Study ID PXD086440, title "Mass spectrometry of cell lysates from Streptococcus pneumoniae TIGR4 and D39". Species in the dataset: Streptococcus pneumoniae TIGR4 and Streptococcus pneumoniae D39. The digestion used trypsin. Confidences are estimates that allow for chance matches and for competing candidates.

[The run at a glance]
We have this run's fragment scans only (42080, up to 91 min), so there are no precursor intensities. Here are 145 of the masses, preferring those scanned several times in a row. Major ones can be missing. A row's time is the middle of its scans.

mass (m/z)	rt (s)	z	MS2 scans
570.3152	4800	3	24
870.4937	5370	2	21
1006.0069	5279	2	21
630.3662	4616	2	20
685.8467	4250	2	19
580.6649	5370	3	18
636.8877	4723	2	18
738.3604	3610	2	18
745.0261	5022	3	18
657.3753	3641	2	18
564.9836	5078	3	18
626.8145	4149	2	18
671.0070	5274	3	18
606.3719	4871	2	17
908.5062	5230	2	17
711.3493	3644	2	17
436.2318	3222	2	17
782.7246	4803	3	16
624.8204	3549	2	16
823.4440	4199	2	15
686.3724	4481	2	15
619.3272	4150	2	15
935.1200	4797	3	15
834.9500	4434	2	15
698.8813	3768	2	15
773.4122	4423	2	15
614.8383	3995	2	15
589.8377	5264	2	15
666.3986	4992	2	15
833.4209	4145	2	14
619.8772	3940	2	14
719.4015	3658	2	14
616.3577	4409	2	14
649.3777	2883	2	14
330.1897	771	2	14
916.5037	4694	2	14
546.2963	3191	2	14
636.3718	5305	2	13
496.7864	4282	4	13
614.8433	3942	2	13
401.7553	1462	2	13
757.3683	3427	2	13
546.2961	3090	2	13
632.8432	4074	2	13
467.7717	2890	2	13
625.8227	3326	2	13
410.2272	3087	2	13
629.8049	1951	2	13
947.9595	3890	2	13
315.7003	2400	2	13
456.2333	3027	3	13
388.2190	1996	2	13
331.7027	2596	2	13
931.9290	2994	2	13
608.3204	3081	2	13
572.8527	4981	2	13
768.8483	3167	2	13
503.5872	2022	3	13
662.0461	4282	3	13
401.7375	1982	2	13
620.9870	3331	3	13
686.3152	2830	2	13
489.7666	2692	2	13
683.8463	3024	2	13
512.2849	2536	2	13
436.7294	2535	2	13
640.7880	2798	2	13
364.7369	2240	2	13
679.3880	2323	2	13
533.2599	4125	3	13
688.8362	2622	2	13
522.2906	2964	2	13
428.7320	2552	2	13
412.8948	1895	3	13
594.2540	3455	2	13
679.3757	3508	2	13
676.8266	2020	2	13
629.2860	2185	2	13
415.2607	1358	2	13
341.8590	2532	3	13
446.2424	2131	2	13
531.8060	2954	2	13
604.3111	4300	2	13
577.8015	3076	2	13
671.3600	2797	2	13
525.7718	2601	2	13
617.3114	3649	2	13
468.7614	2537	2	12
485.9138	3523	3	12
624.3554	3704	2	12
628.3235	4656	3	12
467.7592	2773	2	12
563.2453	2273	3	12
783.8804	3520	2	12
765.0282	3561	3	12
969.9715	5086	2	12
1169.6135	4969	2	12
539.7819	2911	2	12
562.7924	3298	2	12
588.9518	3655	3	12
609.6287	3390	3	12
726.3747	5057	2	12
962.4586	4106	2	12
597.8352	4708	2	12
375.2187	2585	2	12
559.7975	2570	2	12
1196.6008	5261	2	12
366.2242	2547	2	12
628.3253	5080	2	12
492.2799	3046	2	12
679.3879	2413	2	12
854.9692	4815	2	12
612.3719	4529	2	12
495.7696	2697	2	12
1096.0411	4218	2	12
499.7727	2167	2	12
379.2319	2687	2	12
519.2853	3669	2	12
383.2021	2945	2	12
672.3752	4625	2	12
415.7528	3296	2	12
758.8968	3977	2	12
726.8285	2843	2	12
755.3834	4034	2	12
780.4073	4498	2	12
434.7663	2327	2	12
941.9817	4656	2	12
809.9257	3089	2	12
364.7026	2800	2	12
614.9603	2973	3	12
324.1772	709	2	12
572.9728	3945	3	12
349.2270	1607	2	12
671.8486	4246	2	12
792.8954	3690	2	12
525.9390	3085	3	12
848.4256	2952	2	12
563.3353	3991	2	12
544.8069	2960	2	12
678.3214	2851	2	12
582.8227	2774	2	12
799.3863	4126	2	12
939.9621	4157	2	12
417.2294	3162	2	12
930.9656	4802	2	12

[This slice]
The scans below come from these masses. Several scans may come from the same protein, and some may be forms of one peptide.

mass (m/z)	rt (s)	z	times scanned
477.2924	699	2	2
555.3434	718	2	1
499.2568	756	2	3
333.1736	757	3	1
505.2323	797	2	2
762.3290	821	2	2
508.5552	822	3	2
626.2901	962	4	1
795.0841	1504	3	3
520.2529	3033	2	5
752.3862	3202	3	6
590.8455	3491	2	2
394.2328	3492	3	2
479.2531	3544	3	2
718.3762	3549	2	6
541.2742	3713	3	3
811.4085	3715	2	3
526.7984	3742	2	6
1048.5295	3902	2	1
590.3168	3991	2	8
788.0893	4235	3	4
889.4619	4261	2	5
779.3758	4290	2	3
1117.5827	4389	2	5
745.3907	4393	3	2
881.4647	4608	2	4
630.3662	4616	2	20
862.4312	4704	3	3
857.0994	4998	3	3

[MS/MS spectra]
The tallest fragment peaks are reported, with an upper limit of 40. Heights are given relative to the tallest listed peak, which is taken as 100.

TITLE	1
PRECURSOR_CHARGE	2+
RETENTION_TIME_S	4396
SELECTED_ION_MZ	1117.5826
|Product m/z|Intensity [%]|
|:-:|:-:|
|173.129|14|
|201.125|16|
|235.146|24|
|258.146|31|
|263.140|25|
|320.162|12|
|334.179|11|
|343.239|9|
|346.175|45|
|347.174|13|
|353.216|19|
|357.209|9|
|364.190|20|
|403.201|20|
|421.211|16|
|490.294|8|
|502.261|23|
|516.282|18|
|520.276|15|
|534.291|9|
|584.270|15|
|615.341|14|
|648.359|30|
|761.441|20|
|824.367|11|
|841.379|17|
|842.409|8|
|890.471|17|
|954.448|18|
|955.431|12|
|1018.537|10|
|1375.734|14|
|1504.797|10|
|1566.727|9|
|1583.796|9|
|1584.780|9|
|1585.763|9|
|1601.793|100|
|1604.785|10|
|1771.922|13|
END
Likeliest peptide: YVTVGIPEGSNVQEIGTTLEK (confidence 99%)
Protein: Endolytic murein transglycosylase (mltG, A0A0H2ZLQ1)
Fragment assignments: 173.129 = int. VT-CO, 201.125 = int. VT, 235.146 = a2, 258.146 = y2-H2O, 263.140 = b2, 346.175 = b3-H2O, 364.190 = b3, 490.294 = y4, 502.261 = b5-H2O, 520.276 = b5, 584.270 = int. PEGSNV, 615.341 = b6-H2O, 648.359 = y6, 761.441 = y7, 890.471 = y8, 1018.537 = y9, 1583.796 = y15-H2O, 1584.780 = y15-NH3, 1601.793 = y15, 1771.922 = y17

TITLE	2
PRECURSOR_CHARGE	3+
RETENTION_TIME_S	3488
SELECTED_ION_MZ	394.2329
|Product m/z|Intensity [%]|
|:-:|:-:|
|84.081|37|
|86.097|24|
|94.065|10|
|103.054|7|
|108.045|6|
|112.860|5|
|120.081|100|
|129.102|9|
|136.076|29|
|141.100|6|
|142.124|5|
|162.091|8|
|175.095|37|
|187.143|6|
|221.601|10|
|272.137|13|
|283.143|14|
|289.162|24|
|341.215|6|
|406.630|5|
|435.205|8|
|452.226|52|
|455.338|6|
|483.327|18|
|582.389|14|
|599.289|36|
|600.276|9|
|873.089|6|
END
Likeliest peptide: KLIAGVFYNR (confidence 90%)
Protein: Endolytic murein transglycosylase (mltG, A0A0H2ZLQ1)
Fragment assignments: 84.081 = K-NH3 immonium, 86.097 = L/I immonium, 120.081 = F immonium, 136.076 = Y immonium, 272.137 = y2-NH3, 289.162 = y2, 341.215 = int. IAGV, 435.205 = y3-NH3, 452.226 = y3, 483.327 = b5, 582.389 = b6, 599.289 = y4

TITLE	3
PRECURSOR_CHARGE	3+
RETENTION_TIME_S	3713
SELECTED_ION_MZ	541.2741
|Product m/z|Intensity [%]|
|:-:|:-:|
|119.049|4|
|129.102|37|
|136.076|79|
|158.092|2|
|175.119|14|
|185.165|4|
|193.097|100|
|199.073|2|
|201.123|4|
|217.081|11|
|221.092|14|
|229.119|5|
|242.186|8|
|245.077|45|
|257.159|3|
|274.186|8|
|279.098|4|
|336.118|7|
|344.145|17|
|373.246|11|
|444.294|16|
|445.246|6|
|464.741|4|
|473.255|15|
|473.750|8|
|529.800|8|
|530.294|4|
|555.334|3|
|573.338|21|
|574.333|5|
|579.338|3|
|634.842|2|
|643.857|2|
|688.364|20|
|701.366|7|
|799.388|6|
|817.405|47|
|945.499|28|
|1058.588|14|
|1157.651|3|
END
Likeliest peptide: GYDEVLKEDEAVVR (confidence 99%)
Protein: Endolytic murein transglycosylase (mltG, A0A0H2ZLQ1)
Fragment assignments: 136.076 = Y immonium, 158.092 = y1-NH3, 175.119 = y1, 193.097 = a2, 201.123 = int. EV-CO, 217.081 = int. DE-CO, 221.092 = b2, 229.119 = int. EV, 242.186 = int. LK, 245.077 = int. DE, 257.159 = y2-NH3, 274.186 = y2, 279.098 = int. YD, 336.118 = b3, 344.145 = int. DEV, 444.294 = y4, 464.741 = y8-NH3²⁺, 473.255 = y8²⁺, 529.800 = y9²⁺, 555.334 = y5-H2O, 573.338 = y5, 579.338 = y10²⁺, 634.842 = y11-H2O²⁺, 643.857 = y11²⁺, 688.364 = y6, 701.366 = y12²⁺, 799.388 = y7-H2O, 817.405 = y7, 945.499 = y8, 1058.588 = y9, 1157.651 = y10

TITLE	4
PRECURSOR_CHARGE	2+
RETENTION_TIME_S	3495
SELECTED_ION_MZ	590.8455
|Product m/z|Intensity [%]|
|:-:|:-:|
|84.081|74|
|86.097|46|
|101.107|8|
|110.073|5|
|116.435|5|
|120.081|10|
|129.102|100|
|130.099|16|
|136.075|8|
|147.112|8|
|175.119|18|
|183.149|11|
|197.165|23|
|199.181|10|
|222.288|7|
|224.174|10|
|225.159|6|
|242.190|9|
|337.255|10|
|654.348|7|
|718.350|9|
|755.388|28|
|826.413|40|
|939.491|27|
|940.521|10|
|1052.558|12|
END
Likeliest peptide: KLIAGVFYNR (confidence 90%)
Protein: Endolytic murein transglycosylase (mltG, A0A0H2ZLQ1)
Fragment assignments: 84.081 = K-NH3 immonium, 86.097 = L/I immonium, 101.107 = a1, 120.081 = F immonium, 136.075 = Y immonium, 175.119 = y1, 224.174 = b2-H2O, 225.159 = b2-NH3, 242.190 = b2, 337.255 = b3-H2O, 755.388 = y6, 826.413 = y7, 939.491 = y8

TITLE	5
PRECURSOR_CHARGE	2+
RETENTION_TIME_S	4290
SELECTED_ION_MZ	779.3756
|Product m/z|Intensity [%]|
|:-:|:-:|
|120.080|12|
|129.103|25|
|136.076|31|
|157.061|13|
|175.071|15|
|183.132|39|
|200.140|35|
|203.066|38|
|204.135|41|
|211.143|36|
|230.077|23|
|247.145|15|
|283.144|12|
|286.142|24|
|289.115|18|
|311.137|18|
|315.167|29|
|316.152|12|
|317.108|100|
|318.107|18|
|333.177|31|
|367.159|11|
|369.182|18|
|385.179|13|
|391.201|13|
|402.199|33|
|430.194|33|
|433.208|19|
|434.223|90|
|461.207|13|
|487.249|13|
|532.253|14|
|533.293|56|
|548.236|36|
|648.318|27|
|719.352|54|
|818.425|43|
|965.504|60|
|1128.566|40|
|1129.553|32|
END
Likeliest peptide: SDNLYFVADVTEGK (confidence 99%)
Protein: Endolytic murein transglycosylase (mltG, A0A0H2ZLQ1)
Fragment assignments: 120.080 = F immonium, 129.103 = y1-H2O, 136.076 = Y immonium, 175.071 = a2, 203.066 = b2, 204.135 = y2, 230.077 = int. DN, 247.145 = int. FV, 283.144 = int. YF-CO, 286.142 = int. VAD, 289.115 = a3, 311.137 = int. YF, 315.167 = y3-H2O, 316.152 = y3-NH3, 317.108 = b3, 333.177 = y3, 391.201 = int. NLY, 402.199 = a4, 430.194 = b4, 433.208 = int. FVAD, 434.223 = y4, 533.293 = y5, 648.318 = y6, 719.352 = y7, 818.425 = y8, 965.504 = y9, 1128.566 = y10

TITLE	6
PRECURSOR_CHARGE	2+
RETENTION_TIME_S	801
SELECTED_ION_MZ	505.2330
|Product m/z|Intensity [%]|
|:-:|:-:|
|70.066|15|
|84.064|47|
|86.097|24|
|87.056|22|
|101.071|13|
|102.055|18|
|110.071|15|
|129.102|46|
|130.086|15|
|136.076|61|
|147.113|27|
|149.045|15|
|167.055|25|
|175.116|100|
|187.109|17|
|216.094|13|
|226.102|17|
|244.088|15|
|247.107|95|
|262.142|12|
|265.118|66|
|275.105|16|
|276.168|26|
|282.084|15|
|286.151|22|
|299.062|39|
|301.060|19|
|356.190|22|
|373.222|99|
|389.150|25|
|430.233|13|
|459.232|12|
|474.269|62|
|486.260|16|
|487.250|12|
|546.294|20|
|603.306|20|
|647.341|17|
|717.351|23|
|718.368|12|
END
Likeliest peptide: EYNETPTR (confidence 99%)
Protein: Endolytic murein transglycosylase (mltG, A0A0H2ZLQ1)
Fragment assignments: 70.066 = P immonium, 87.056 = N immonium, 102.055 = a1, 136.076 = Y immonium, 175.116 = y1, 265.118 = a2, 275.105 = b2-H2O, 276.168 = y2, 356.190 = y3-NH3, 373.222 = y3, 389.150 = b3-H2O, 474.269 = y4, 603.306 = y5, 717.351 = y6

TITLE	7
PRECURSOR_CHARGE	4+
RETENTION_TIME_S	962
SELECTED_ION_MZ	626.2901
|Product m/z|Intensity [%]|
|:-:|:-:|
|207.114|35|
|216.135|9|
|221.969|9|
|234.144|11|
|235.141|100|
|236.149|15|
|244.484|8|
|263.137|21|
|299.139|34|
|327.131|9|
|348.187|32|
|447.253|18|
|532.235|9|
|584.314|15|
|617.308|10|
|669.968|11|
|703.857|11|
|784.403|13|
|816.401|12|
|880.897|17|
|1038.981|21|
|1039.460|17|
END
Likeliest peptide: VYYANNQEDHDRNVAEHVNSK (confidence 90%)
Protein: Endolytic murein transglycosylase (mltG, A0A0H2ZLQ1)
Fragment assignments: 216.135 = y2-H2O, 234.144 = y2, 235.141 = a2, 263.137 = b2, 299.139 = int. YY-CO, 327.131 = int. YY, 348.187 = y3, 447.253 = y4, 584.314 = y5, 784.403 = y7, 880.897 = y15-NH3²⁺, 1038.981 = y18²⁺

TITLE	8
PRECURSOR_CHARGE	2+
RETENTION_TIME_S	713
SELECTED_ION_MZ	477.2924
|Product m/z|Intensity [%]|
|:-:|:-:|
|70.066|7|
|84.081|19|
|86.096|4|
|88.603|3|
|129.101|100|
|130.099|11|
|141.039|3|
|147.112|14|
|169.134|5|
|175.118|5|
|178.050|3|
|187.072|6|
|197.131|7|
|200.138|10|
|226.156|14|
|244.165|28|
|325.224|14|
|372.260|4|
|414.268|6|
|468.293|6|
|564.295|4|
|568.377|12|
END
Likeliest peptide: EGAKPVKPK (confidence 95%)
Protein: a variant or close relative of Endolytic murein transglycosylase (mltG, A0A0H2ZLQ1)
Fragment assignments: 70.066 = P immonium, 84.081 = K-NH3 immonium, 129.101 = y1-H2O, 147.112 = y1, 187.072 = b2, 226.156 = y2-H2O, 244.165 = y2, 325.224 = int. KPV, 372.260 = y3, 468.293 = prec-H2O²⁺, 568.377 = y5

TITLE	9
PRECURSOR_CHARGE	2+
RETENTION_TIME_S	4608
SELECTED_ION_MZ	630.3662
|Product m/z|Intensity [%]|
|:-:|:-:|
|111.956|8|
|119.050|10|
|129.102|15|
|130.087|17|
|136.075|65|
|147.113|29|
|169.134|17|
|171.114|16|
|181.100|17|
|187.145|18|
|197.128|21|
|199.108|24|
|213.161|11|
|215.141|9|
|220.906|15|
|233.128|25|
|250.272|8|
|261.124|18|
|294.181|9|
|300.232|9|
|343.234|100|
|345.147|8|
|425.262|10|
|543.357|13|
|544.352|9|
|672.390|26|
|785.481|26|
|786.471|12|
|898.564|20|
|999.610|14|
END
Likeliest peptide: YPTLLESLPVK (confidence 99%)
Protein: Endolytic murein transglycosylase (mltG, A0A0H2ZLQ1)
Fragment assignments: 129.102 = y1-H2O, 130.087 = y1-NH3, 136.075 = Y immonium, 147.113 = y1, 169.134 = int. PV-CO, 171.114 = int. PT-CO, 187.145 = int. TL-CO, 197.128 = int. PV, 199.108 = int. PT, 215.141 = int. TL, 233.128 = a2, 261.124 = b2, 343.234 = y3, 543.357 = y5, 672.390 = y6, 785.481 = y7, 898.564 = y8, 999.610 = y9

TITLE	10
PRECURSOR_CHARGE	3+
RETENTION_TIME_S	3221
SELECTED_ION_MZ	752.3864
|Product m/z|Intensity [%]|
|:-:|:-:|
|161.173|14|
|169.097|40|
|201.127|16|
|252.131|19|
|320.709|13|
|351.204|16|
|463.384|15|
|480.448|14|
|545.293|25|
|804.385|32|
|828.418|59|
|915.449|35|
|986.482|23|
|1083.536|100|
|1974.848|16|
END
Likeliest peptide: APTVPTHPSQGVPASPADEIQR (confidence 60%); alternatively something unlisted (confidence 40%)
Protein: Endolytic murein transglycosylase (mltG, A0A0H2ZLQ1), if the peptide is right
Fragment assignments: 169.097 = b2, 252.131 = b3-H2O, 351.204 = b4-H2O, 828.418 = y7, 915.449 = y8, 986.482 = y9, 1083.536 = y10

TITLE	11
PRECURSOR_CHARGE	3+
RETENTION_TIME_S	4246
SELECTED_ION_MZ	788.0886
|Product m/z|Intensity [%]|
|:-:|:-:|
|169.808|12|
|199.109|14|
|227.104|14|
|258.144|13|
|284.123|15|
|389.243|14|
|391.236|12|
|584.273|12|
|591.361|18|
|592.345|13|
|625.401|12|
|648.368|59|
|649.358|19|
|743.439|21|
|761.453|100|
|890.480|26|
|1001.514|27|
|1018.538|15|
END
Against scan 1, this peptide measures about 128.09 Da heavier. The peaks in common include that scan's y8 and y9. Moved by the same mass: that scan's b2 to 391.236 (b3 here), b5 to 648.368 (b6 here).
Likeliest peptide: KYVTVGIPEGSNVQEIGTTLEK (confidence 90%)
Protein: Endolytic murein transglycosylase (mltG, A0A0H2ZLQ1)
Fragment assignments: 258.144 = y2-H2O, 284.123 = int. PEG, 389.243 = y3, 391.236 = b3, 648.368 = b6, 743.439 = b7-H2O, 761.453 = b7, 890.480 = y8, 1001.514 = y9-NH3, 1018.538 = y9

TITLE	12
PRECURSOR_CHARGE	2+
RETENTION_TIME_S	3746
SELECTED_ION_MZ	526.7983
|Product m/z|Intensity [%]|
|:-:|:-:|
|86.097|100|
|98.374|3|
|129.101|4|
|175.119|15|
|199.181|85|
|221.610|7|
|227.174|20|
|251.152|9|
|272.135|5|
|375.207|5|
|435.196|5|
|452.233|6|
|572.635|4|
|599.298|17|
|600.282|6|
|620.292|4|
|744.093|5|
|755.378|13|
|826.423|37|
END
Compared with scan 4, the neutral mass is about 128.09 Da lighter. The peaks in common include scan 4's y1, y6 and y7.
Likeliest peptide: LIAGVFYNR (confidence 99%)
Protein: Endolytic murein transglycosylase (mltG, A0A0H2ZLQ1)
Fragment assignments: 86.097 = L/I immonium, 175.119 = y1, 199.181 = a2, 227.174 = b2, 272.135 = y2-NH3, 435.196 = y3-NH3, 452.233 = y3, 599.298 = y4, 755.378 = y6, 826.423 = y7

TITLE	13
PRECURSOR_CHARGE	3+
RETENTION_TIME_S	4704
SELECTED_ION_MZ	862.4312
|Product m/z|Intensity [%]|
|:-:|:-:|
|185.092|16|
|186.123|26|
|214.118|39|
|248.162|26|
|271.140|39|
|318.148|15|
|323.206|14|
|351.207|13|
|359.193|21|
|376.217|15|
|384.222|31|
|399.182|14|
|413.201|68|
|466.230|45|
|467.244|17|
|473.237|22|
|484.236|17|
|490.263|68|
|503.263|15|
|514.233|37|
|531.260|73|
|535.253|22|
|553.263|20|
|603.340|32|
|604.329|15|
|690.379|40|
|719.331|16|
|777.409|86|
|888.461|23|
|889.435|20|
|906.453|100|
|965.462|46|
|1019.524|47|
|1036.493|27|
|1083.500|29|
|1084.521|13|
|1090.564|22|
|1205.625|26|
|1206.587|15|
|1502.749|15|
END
Likeliest peptide: NVGLM[+15.9949]PGPVDSPSLDAIESSINQTK (confidence 99%)
Protein: Endolytic murein transglycosylase (mltG, A0A0H2ZLQ1)
Fragment assignments: 185.092 = int. SP, 186.123 = a2, 214.118 = b2, 248.162 = y2, 271.140 = b3, 318.148 = int. GLM[+15.9949], 359.193 = y3-NH3, 376.217 = y3, 384.222 = b4, 413.201 = int. PSLD, 466.230 = int. PGPVD, 473.237 = y4-NH3, 484.236 = int. PSLDA, 490.263 = y4, 503.263 = a5, 514.233 = b5-NH3, 531.260 = b5, 553.263 = int. PGPVDS, 603.340 = y5, 690.379 = y6, 777.409 = y7, 889.435 = y8-NH3, 906.453 = y8, 1019.524 = y9, 1083.500 = b11, 1090.564 = y10, 1502.749 = y14

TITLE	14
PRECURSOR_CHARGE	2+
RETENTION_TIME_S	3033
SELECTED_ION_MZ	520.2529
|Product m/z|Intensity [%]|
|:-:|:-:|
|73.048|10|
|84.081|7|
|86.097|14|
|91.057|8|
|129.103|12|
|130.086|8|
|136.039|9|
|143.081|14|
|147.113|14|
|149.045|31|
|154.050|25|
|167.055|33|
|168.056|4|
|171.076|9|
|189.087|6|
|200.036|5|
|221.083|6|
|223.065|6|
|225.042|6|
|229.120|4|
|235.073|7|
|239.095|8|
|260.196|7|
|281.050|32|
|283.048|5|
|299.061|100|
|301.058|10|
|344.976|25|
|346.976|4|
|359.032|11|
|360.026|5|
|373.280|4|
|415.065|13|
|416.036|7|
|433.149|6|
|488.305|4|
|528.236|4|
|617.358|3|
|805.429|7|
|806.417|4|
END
Likeliest peptide: SM[+15.9949]STEDLLK (confidence 75%); alternatively SM[+15.9949]STEDIIK (confidence 15%)
Protein: Endolytic murein transglycosylase (mltG, A0A0H2ZLQ1)
Fragment assignments, taking the likeliest candidate: 84.081 = K-NH3 immonium, 86.097 = L/I immonium, 129.103 = y1-H2O, 130.086 = y1-NH3, 147.113 = y1, 171.076 = b2-CH4SO, 235.073 = b2, 260.196 = y2, 373.280 = y3, 488.305 = y4, 617.358 = y5, 805.429 = y7

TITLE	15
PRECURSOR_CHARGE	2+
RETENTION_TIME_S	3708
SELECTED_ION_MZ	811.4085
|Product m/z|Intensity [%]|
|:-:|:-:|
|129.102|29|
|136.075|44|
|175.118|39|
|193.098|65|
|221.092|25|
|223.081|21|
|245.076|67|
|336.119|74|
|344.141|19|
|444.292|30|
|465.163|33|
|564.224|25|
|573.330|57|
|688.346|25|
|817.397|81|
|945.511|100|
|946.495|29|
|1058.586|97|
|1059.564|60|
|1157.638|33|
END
Same neutral mass as scan 3, at another charge and at about the same time. Recurring here: that scan's b3, y1, y4, y5, y7, y8, y9 and y10.
Likeliest peptide: GYDEVLKEDEAVVR (confidence 99%)
Protein: Endolytic murein transglycosylase (mltG, A0A0H2ZLQ1)
Fragment assignments: 136.075 = Y immonium, 175.118 = y1, 193.098 = a2, 221.092 = b2, 245.076 = int. DE, 336.119 = b3, 344.141 = int. DEV, 444.292 = y4, 465.163 = b4, 564.224 = b5, 573.330 = y5, 817.397 = y7, 945.511 = y8, 1058.586 = y9, 1157.638 = y10

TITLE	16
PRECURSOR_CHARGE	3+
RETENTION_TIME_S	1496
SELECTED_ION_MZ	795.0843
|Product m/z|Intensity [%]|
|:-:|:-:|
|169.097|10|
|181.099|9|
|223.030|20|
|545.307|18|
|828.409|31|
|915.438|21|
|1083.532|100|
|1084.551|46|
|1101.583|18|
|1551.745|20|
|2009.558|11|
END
Likeliest peptide: KAPTVPTHPSQGVPASPADEIQR (confidence 60%); alternatively something unlisted (confidence 40%)
Protein: Endolytic murein transglycosylase (mltG, A0A0H2ZLQ1), if the peptide is right
Fragment assignments: 169.097 = int. AP, 545.307 = y4, 828.409 = y7, 915.438 = y8, 1083.532 = y10

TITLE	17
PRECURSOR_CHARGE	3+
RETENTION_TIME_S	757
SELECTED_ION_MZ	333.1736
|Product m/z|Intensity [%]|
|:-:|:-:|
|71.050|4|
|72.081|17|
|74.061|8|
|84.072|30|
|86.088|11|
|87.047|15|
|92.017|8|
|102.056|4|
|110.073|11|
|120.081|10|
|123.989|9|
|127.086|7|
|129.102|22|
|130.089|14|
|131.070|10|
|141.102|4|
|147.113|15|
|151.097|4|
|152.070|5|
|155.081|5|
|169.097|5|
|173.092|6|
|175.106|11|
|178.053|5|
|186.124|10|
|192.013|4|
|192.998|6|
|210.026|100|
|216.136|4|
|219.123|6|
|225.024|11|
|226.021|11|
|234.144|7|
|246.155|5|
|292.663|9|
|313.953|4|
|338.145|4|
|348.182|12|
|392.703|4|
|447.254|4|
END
Relative to scan 7, this peptide measures about 1504.63 Da lighter. Recurring here: scan 7's y2, y3 and y4.
Likeliest peptide: NVAEHVNSK (confidence 99%)
Protein: Endolytic murein transglycosylase (mltG, A0A0H2ZLQ1)
Fragment assignments: 72.081 = V immonium, 74.061 = y1²⁺, 102.056 = E immonium, 110.073 = H immonium, 129.102 = y1-H2O, 130.089 = y1-NH3, 147.113 = y1, 186.124 = a2, 216.136 = y2-H2O, 234.144 = y2, 292.663 = y5²⁺, 338.145 = int. AEH, 348.182 = y3, 392.703 = y7²⁺, 447.254 = y4

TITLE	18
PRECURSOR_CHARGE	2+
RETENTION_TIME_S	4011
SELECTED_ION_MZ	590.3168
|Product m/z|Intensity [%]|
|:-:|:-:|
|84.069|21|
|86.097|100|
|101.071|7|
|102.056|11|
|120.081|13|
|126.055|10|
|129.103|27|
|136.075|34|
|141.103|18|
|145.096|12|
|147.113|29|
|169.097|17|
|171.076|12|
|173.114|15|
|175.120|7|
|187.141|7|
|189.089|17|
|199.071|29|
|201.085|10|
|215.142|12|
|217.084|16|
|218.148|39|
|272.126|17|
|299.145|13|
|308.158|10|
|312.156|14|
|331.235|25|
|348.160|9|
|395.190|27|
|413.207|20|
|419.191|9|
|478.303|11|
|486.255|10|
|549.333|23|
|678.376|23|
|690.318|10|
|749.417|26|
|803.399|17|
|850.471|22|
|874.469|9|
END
Likeliest peptide: ESLTAEAFLAK (confidence 99%)
Protein: Endolytic murein transglycosylase (mltG, A0A0H2ZLQ1)
Fragment assignments: 86.097 = L/I immonium, 102.056 = a1, 120.081 = F immonium, 129.103 = y1-H2O, 147.113 = y1, 189.089 = a2, 199.071 = b2-H2O, 201.085 = int. AE, 217.084 = b2, 218.148 = y2, 272.126 = int. AEA, 312.156 = b3-H2O, 331.235 = y3, 413.207 = b4-H2O, 419.191 = int. AEAF, 478.303 = y4, 549.333 = y5, 678.376 = y6, 749.417 = y7, 850.471 = y8

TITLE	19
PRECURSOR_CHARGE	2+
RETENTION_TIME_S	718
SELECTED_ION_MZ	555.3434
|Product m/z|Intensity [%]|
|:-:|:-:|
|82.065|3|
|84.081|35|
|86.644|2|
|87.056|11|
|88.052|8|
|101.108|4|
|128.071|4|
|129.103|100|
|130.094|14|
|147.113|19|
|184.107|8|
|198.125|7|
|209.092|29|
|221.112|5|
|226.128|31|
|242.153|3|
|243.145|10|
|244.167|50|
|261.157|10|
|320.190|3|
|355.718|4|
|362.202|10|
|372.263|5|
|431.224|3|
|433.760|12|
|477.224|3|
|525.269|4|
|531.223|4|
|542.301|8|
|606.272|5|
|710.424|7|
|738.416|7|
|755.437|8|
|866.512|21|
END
Relative to scan 8, this peptide measures about 156.10 Da heavier. The peaks in common include that scan's y1, y2 and y3.
Likeliest peptide: REGAKPVKPK (confidence 90%)
Protein: a variant or close relative of Endolytic murein transglycosylase (mltG, A0A0H2ZLQ1)
Fragment assignments: 84.081 = K-NH3 immonium, 101.108 = K immonium, 147.113 = y1, 244.167 = y2, 372.263 = y3, 433.760 = b8²⁺, 525.269 = b5-NH3, 542.301 = b5, 710.424 = a7, 738.416 = b7, 866.512 = b8

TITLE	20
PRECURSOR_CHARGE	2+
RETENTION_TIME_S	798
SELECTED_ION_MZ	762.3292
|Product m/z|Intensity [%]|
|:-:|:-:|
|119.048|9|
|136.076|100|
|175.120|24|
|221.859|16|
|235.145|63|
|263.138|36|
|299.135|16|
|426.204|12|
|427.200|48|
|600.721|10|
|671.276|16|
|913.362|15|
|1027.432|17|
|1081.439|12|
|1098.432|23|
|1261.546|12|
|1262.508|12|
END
Likeliest peptide: VYYANNQEDHDR (confidence 99%)
Protein: Endolytic murein transglycosylase (mltG, A0A0H2ZLQ1)
Fragment assignments: 136.076 = Y immonium, 175.120 = y1, 235.145 = a2, 263.138 = b2, 426.204 = b3, 427.200 = y3, 671.276 = y5, 913.362 = y7, 1027.432 = y8, 1081.439 = y9-NH3

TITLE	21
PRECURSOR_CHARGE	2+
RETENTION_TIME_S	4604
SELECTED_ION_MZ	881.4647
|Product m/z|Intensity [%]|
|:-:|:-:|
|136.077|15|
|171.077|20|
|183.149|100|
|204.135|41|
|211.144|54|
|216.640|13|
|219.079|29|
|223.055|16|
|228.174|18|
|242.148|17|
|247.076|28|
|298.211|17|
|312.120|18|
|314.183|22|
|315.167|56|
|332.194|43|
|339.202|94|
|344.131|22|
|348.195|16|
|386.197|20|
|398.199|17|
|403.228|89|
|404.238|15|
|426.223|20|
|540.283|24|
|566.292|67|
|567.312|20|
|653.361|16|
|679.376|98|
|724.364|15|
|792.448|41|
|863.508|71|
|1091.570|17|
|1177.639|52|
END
Likeliest peptide: DMPLQSNIAILYAQGK (confidence 99%)
Protein: Endolytic murein transglycosylase (mltG, A0A0H2ZLQ1)
Fragment assignments: 136.077 = Y immonium, 183.149 = int. PL-CO, 204.135 = y2, 211.144 = int. PL, 219.079 = a2, 242.148 = int. LQ, 247.076 = b2, 298.211 = int. IAI, 314.183 = y3-H2O, 315.167 = y3-NH3, 332.194 = y3, 339.202 = int. PLQ, 344.131 = b3, 386.197 = y4-NH3, 403.228 = y4, 566.292 = y5, 653.361 = y12²⁺, 679.376 = y6, 792.448 = y7, 863.508 = y8, 1177.639 = y11

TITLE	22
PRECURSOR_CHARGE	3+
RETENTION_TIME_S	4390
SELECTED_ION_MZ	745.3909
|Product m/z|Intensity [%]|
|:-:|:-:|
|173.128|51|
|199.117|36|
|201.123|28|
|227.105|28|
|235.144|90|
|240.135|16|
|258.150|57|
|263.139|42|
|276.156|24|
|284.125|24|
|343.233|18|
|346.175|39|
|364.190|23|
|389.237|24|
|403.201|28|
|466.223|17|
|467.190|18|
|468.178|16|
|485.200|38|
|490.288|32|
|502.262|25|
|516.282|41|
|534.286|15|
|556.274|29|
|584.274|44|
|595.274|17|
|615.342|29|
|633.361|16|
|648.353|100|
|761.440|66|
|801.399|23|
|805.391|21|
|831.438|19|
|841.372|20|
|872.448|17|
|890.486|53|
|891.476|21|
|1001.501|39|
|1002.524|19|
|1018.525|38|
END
The same neutral mass as scan 1, in a different charge state and at about the same time. The peaks in common include scan 1's b2, b3, y4, y6, y7, y8 and y9.
Likeliest peptide: YVTVGIPEGSNVQEIGTTLEK (confidence 99%)
Protein: Endolytic murein transglycosylase (mltG, A0A0H2ZLQ1)
Fragment assignments: 173.128 = int. VT-CO, 201.123 = int. VT, 227.105 = int. PE, 235.144 = a2, 258.150 = y2-H2O, 263.139 = b2, 276.156 = y2, 284.125 = int. PEG, 346.175 = b3-H2O, 364.190 = b3, 389.237 = y3, 485.200 = int. PEGSN, 490.288 = y4, 502.262 = b5-H2O, 615.342 = b6-H2O, 633.361 = b6, 648.353 = y6, 761.440 = y7, 801.399 = y15²⁺, 890.486 = y8, 1001.501 = y9-NH3, 1018.525 = y9

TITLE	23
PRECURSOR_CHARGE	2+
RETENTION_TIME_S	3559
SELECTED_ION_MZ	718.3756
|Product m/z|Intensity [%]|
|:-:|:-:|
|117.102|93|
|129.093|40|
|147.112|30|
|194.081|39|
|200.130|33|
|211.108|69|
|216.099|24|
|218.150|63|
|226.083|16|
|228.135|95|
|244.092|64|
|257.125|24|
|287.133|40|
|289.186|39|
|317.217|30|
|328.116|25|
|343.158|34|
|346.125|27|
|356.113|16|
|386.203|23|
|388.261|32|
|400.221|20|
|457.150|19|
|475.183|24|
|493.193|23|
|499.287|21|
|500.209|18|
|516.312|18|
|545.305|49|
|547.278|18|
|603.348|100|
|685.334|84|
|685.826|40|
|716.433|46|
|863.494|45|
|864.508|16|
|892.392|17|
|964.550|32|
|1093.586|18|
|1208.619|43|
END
Likeliest peptide: VQDETFISQAVAK (confidence 99%)
Protein: Endolytic murein transglycosylase (mltG, A0A0H2ZLQ1)
Fragment assignments: 147.112 = y1, 211.108 = b2-NH3, 216.099 = int. SQ, 218.150 = y2, 228.135 = b2, 244.092 = int. QD, 287.133 = int. SQA, 317.217 = y3, 328.116 = int. DET-H2O, 343.158 = b3, 346.125 = int. DET, 386.203 = int. SQAV, 388.261 = y4, 400.221 = int. ISQA, 493.193 = int. DETF, 499.287 = y5-NH3, 516.312 = y5, 603.348 = y6, 716.433 = y7, 863.494 = y8, 964.550 = y9, 1093.586 = y10, 1208.619 = y11

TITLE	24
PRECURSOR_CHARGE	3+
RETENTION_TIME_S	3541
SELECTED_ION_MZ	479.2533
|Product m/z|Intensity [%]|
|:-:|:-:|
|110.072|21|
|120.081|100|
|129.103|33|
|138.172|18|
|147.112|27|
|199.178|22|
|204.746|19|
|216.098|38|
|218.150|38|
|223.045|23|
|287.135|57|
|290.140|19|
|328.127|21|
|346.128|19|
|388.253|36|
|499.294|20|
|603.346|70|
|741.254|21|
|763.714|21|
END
Same neutral mass as scan 23, in a different charge state and at about the same time. Shared peaks include scan 23's y1, y2, y4 and y6.
Likeliest peptide: VQDETFISQAVAK (confidence 90%)
Protein: Endolytic murein transglycosylase (mltG, A0A0H2ZLQ1)
Fragment assignments: 120.081 = F immonium, 129.103 = y1-H2O, 147.112 = y1, 216.098 = int. SQ, 218.150 = y2, 287.135 = int. SQA, 388.253 = y4, 499.294 = y5-NH3, 603.346 = y6

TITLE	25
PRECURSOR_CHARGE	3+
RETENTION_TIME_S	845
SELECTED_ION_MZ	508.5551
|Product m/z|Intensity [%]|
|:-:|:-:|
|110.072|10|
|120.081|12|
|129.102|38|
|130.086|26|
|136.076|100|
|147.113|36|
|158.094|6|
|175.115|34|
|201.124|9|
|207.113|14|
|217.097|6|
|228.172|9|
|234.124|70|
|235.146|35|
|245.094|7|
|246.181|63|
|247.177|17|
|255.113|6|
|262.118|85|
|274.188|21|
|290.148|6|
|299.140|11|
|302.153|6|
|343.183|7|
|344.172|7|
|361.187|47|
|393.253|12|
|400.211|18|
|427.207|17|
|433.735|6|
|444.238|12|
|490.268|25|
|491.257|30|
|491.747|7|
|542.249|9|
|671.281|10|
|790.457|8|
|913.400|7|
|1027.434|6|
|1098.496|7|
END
The same neutral mass as scan 20, in a different charge state. Recurring here: scan 20's y3, y5 and y8.
Likeliest peptide: VYYANNQEDHDR (confidence 90%)
Protein: Endolytic murein transglycosylase (mltG, A0A0H2ZLQ1)
Fragment assignments: 110.072 = H immonium, 136.076 = Y immonium, 158.094 = y1-NH3, 235.146 = a2, 290.148 = y2, 427.207 = y3, 671.281 = y5, 1027.434 = y8

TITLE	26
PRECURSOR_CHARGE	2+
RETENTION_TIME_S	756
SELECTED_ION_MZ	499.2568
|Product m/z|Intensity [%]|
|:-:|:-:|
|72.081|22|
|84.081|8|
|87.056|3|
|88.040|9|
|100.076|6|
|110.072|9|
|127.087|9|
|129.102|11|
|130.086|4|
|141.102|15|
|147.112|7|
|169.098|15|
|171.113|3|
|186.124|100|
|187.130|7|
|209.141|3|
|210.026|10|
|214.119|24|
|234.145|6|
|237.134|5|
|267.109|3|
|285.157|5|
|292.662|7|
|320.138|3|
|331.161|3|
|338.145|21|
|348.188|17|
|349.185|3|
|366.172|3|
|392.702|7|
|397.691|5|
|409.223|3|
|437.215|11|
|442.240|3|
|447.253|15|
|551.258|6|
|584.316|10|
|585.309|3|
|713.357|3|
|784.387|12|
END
The same neutral mass as scan 17, in a different charge state and at about the same time. The peaks in common include scan 17's y1, y2, y3, y4, y5²⁺ and y7²⁺.
Likeliest peptide: NVAEHVNSK (confidence 99%)
Protein: Endolytic murein transglycosylase (mltG, A0A0H2ZLQ1)
Fragment assignments: 72.081 = V immonium, 84.081 = K-NH3 immonium, 87.056 = a1, 110.072 = H immonium, 129.102 = y1-H2O, 130.086 = y1-NH3, 147.112 = y1, 171.113 = int. VA, 186.124 = a2, 209.141 = int. HV-CO, 214.119 = b2, 234.145 = y2, 237.134 = int. HV, 267.109 = int. EH, 285.157 = b3, 292.662 = y5²⁺, 320.138 = int. AEH-H2O, 331.161 = y3-NH3, 338.145 = int. AEH, 348.188 = y3, 392.702 = y7²⁺, 437.215 = int. VAEH, 442.240 = y8²⁺, 447.253 = y4, 551.258 = b5, 584.316 = y5, 713.357 = y6, 784.387 = y7

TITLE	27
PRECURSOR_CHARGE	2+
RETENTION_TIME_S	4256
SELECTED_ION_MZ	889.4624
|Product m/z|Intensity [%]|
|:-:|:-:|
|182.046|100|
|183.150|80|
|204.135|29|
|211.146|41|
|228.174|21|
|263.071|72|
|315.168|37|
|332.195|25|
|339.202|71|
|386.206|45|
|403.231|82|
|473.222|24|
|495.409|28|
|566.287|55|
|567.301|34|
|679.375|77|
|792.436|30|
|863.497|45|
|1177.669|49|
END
Relative to scan 21, this peptide measures about 16.00 Da heavier. Recurring here: that scan's y2, y3, y4, y5, y6 and y8. Shifted by that mass: scan 21's b2 to 263.071.
Likeliest peptide: DM[+15.9949]PLQSNIAILYAQGK (confidence 99%)
Protein: Endolytic murein transglycosylase (mltG, A0A0H2ZLQ1)
Fragment assignments: 183.150 = int. PL-CO, 204.135 = y2, 211.146 = int. PL, 263.071 = b2, 315.168 = y3-NH3, 332.195 = y3, 339.202 = int. PLQ, 386.206 = y4-NH3, 403.231 = y4, 566.287 = y5, 679.375 = y6, 863.497 = y8, 1177.669 = y11

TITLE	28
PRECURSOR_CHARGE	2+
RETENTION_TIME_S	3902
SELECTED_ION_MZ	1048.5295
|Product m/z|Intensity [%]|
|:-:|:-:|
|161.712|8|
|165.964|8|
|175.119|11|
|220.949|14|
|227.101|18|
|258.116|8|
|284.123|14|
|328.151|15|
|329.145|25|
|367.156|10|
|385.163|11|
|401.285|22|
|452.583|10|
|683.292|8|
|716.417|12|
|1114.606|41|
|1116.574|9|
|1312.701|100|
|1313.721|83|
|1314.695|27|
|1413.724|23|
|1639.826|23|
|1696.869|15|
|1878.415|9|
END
Likeliest peptide: AEQAGPETPTPATETVDIIR (confidence 90%)
Protein: Endolytic murein transglycosylase (mltG, A0A0H2ZLQ1)
Fragment assignments: 175.119 = y1, 227.101 = int. PE, 284.123 = int. GPE, 328.151 = int. PET, 329.145 = b3, 401.285 = y3, 683.292 = b7, 716.417 = y6, 1114.606 = y10, 1312.701 = y12, 1639.826 = y15, 1696.869 = y16

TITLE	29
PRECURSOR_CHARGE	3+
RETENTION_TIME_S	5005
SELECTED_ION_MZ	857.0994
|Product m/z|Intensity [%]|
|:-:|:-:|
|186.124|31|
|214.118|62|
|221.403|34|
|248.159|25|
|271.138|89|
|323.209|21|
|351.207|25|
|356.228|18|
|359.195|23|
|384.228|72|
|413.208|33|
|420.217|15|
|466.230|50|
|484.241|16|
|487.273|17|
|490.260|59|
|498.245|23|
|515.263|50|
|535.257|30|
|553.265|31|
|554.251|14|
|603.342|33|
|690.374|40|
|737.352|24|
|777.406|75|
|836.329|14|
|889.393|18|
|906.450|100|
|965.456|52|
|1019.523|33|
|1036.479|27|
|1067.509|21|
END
Relative to scan 13, this peptide measures about 16.00 Da lighter. Shared peaks include scan 13's b3, y2, y4, y5, y6, y7, y8 and y9. Shifted by that mass: scan 13's b5 to 515.263, b11 to 1067.509.
Likeliest peptide: NVGLMPGPVDSPSLDAIESSINQTK (confidence 99%)
Protein: Endolytic murein transglycosylase (mltG, A0A0H2ZLQ1)
Fragment assignments: 186.124 = a2, 214.118 = b2, 248.159 = y2, 271.138 = b3, 359.195 = y3-NH3, 466.230 = int. PGPVD, 484.241 = int. PSLDA, 490.260 = y4, 515.263 = b5, 603.342 = y5, 690.374 = y6, 777.406 = y7, 906.450 = y8, 1019.523 = y9, 1067.509 = b11

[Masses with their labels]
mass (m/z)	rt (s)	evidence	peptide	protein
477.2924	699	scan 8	EGAKPVKPK	a variant or close relative of mltG
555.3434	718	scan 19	REGAKPVKPK	a variant or close relative of mltG
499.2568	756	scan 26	NVAEHVNSK	mltG
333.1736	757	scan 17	NVAEHVNSK	mltG
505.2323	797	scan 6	EYNETPTR	mltG
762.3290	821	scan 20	VYYANNQEDHDR	mltG
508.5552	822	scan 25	VYYANNQEDHDR	mltG
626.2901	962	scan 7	VYYANNQEDHDRNVAEHVNSK	mltG
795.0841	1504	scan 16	KAPTVPTHPSQGVPASPADEIQR (uncertain)	mltG, if the peptide is right
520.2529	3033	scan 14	SM[+15.9949]STEDLLK (I or L uncertain)	mltG
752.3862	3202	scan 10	APTVPTHPSQGVPASPADEIQR (uncertain)	mltG, if the peptide is right
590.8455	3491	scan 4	KLIAGVFYNR	mltG
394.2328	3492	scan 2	KLIAGVFYNR	mltG
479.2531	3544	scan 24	VQDETFISQAVAK	mltG
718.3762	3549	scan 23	VQDETFISQAVAK	mltG
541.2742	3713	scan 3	GYDEVLKEDEAVVR	mltG
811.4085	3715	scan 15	GYDEVLKEDEAVVR	mltG
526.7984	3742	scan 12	LIAGVFYNR	mltG
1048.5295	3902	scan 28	AEQAGPETPTPATETVDIIR	mltG
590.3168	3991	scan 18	ESLTAEAFLAK	mltG
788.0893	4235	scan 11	KYVTVGIPEGSNVQEIGTTLEK	mltG
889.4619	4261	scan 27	DM[+15.9949]PLQSNIAILYAQGK	mltG
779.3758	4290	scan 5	SDNLYFVADVTEGK	mltG
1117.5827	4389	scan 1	YVTVGIPEGSNVQEIGTTLEK	mltG
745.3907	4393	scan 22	YVTVGIPEGSNVQEIGTTLEK	mltG
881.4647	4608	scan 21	DMPLQSNIAILYAQGK	mltG
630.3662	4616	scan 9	YPTLLESLPVK	mltG
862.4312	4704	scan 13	NVGLM[+15.9949]PGPVDSPSLDAIESSINQTK	mltG
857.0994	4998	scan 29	NVGLMPGPVDSPSLDAIESSINQTK	mltG

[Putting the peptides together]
- Scans 1, 2, 3, 4, 5, 6, 7, 8, 9, 11, 12, 13, 14, 15, 17, 18, 19, 20, 21, 22, 23, 24, 25, 26, 27, 28 and 29: 19 peptides of Endolytic murein transglycosylase (mltG, A0A0H2ZLQ1) or of its close relatives. Scans 10 and 16 may belong here too.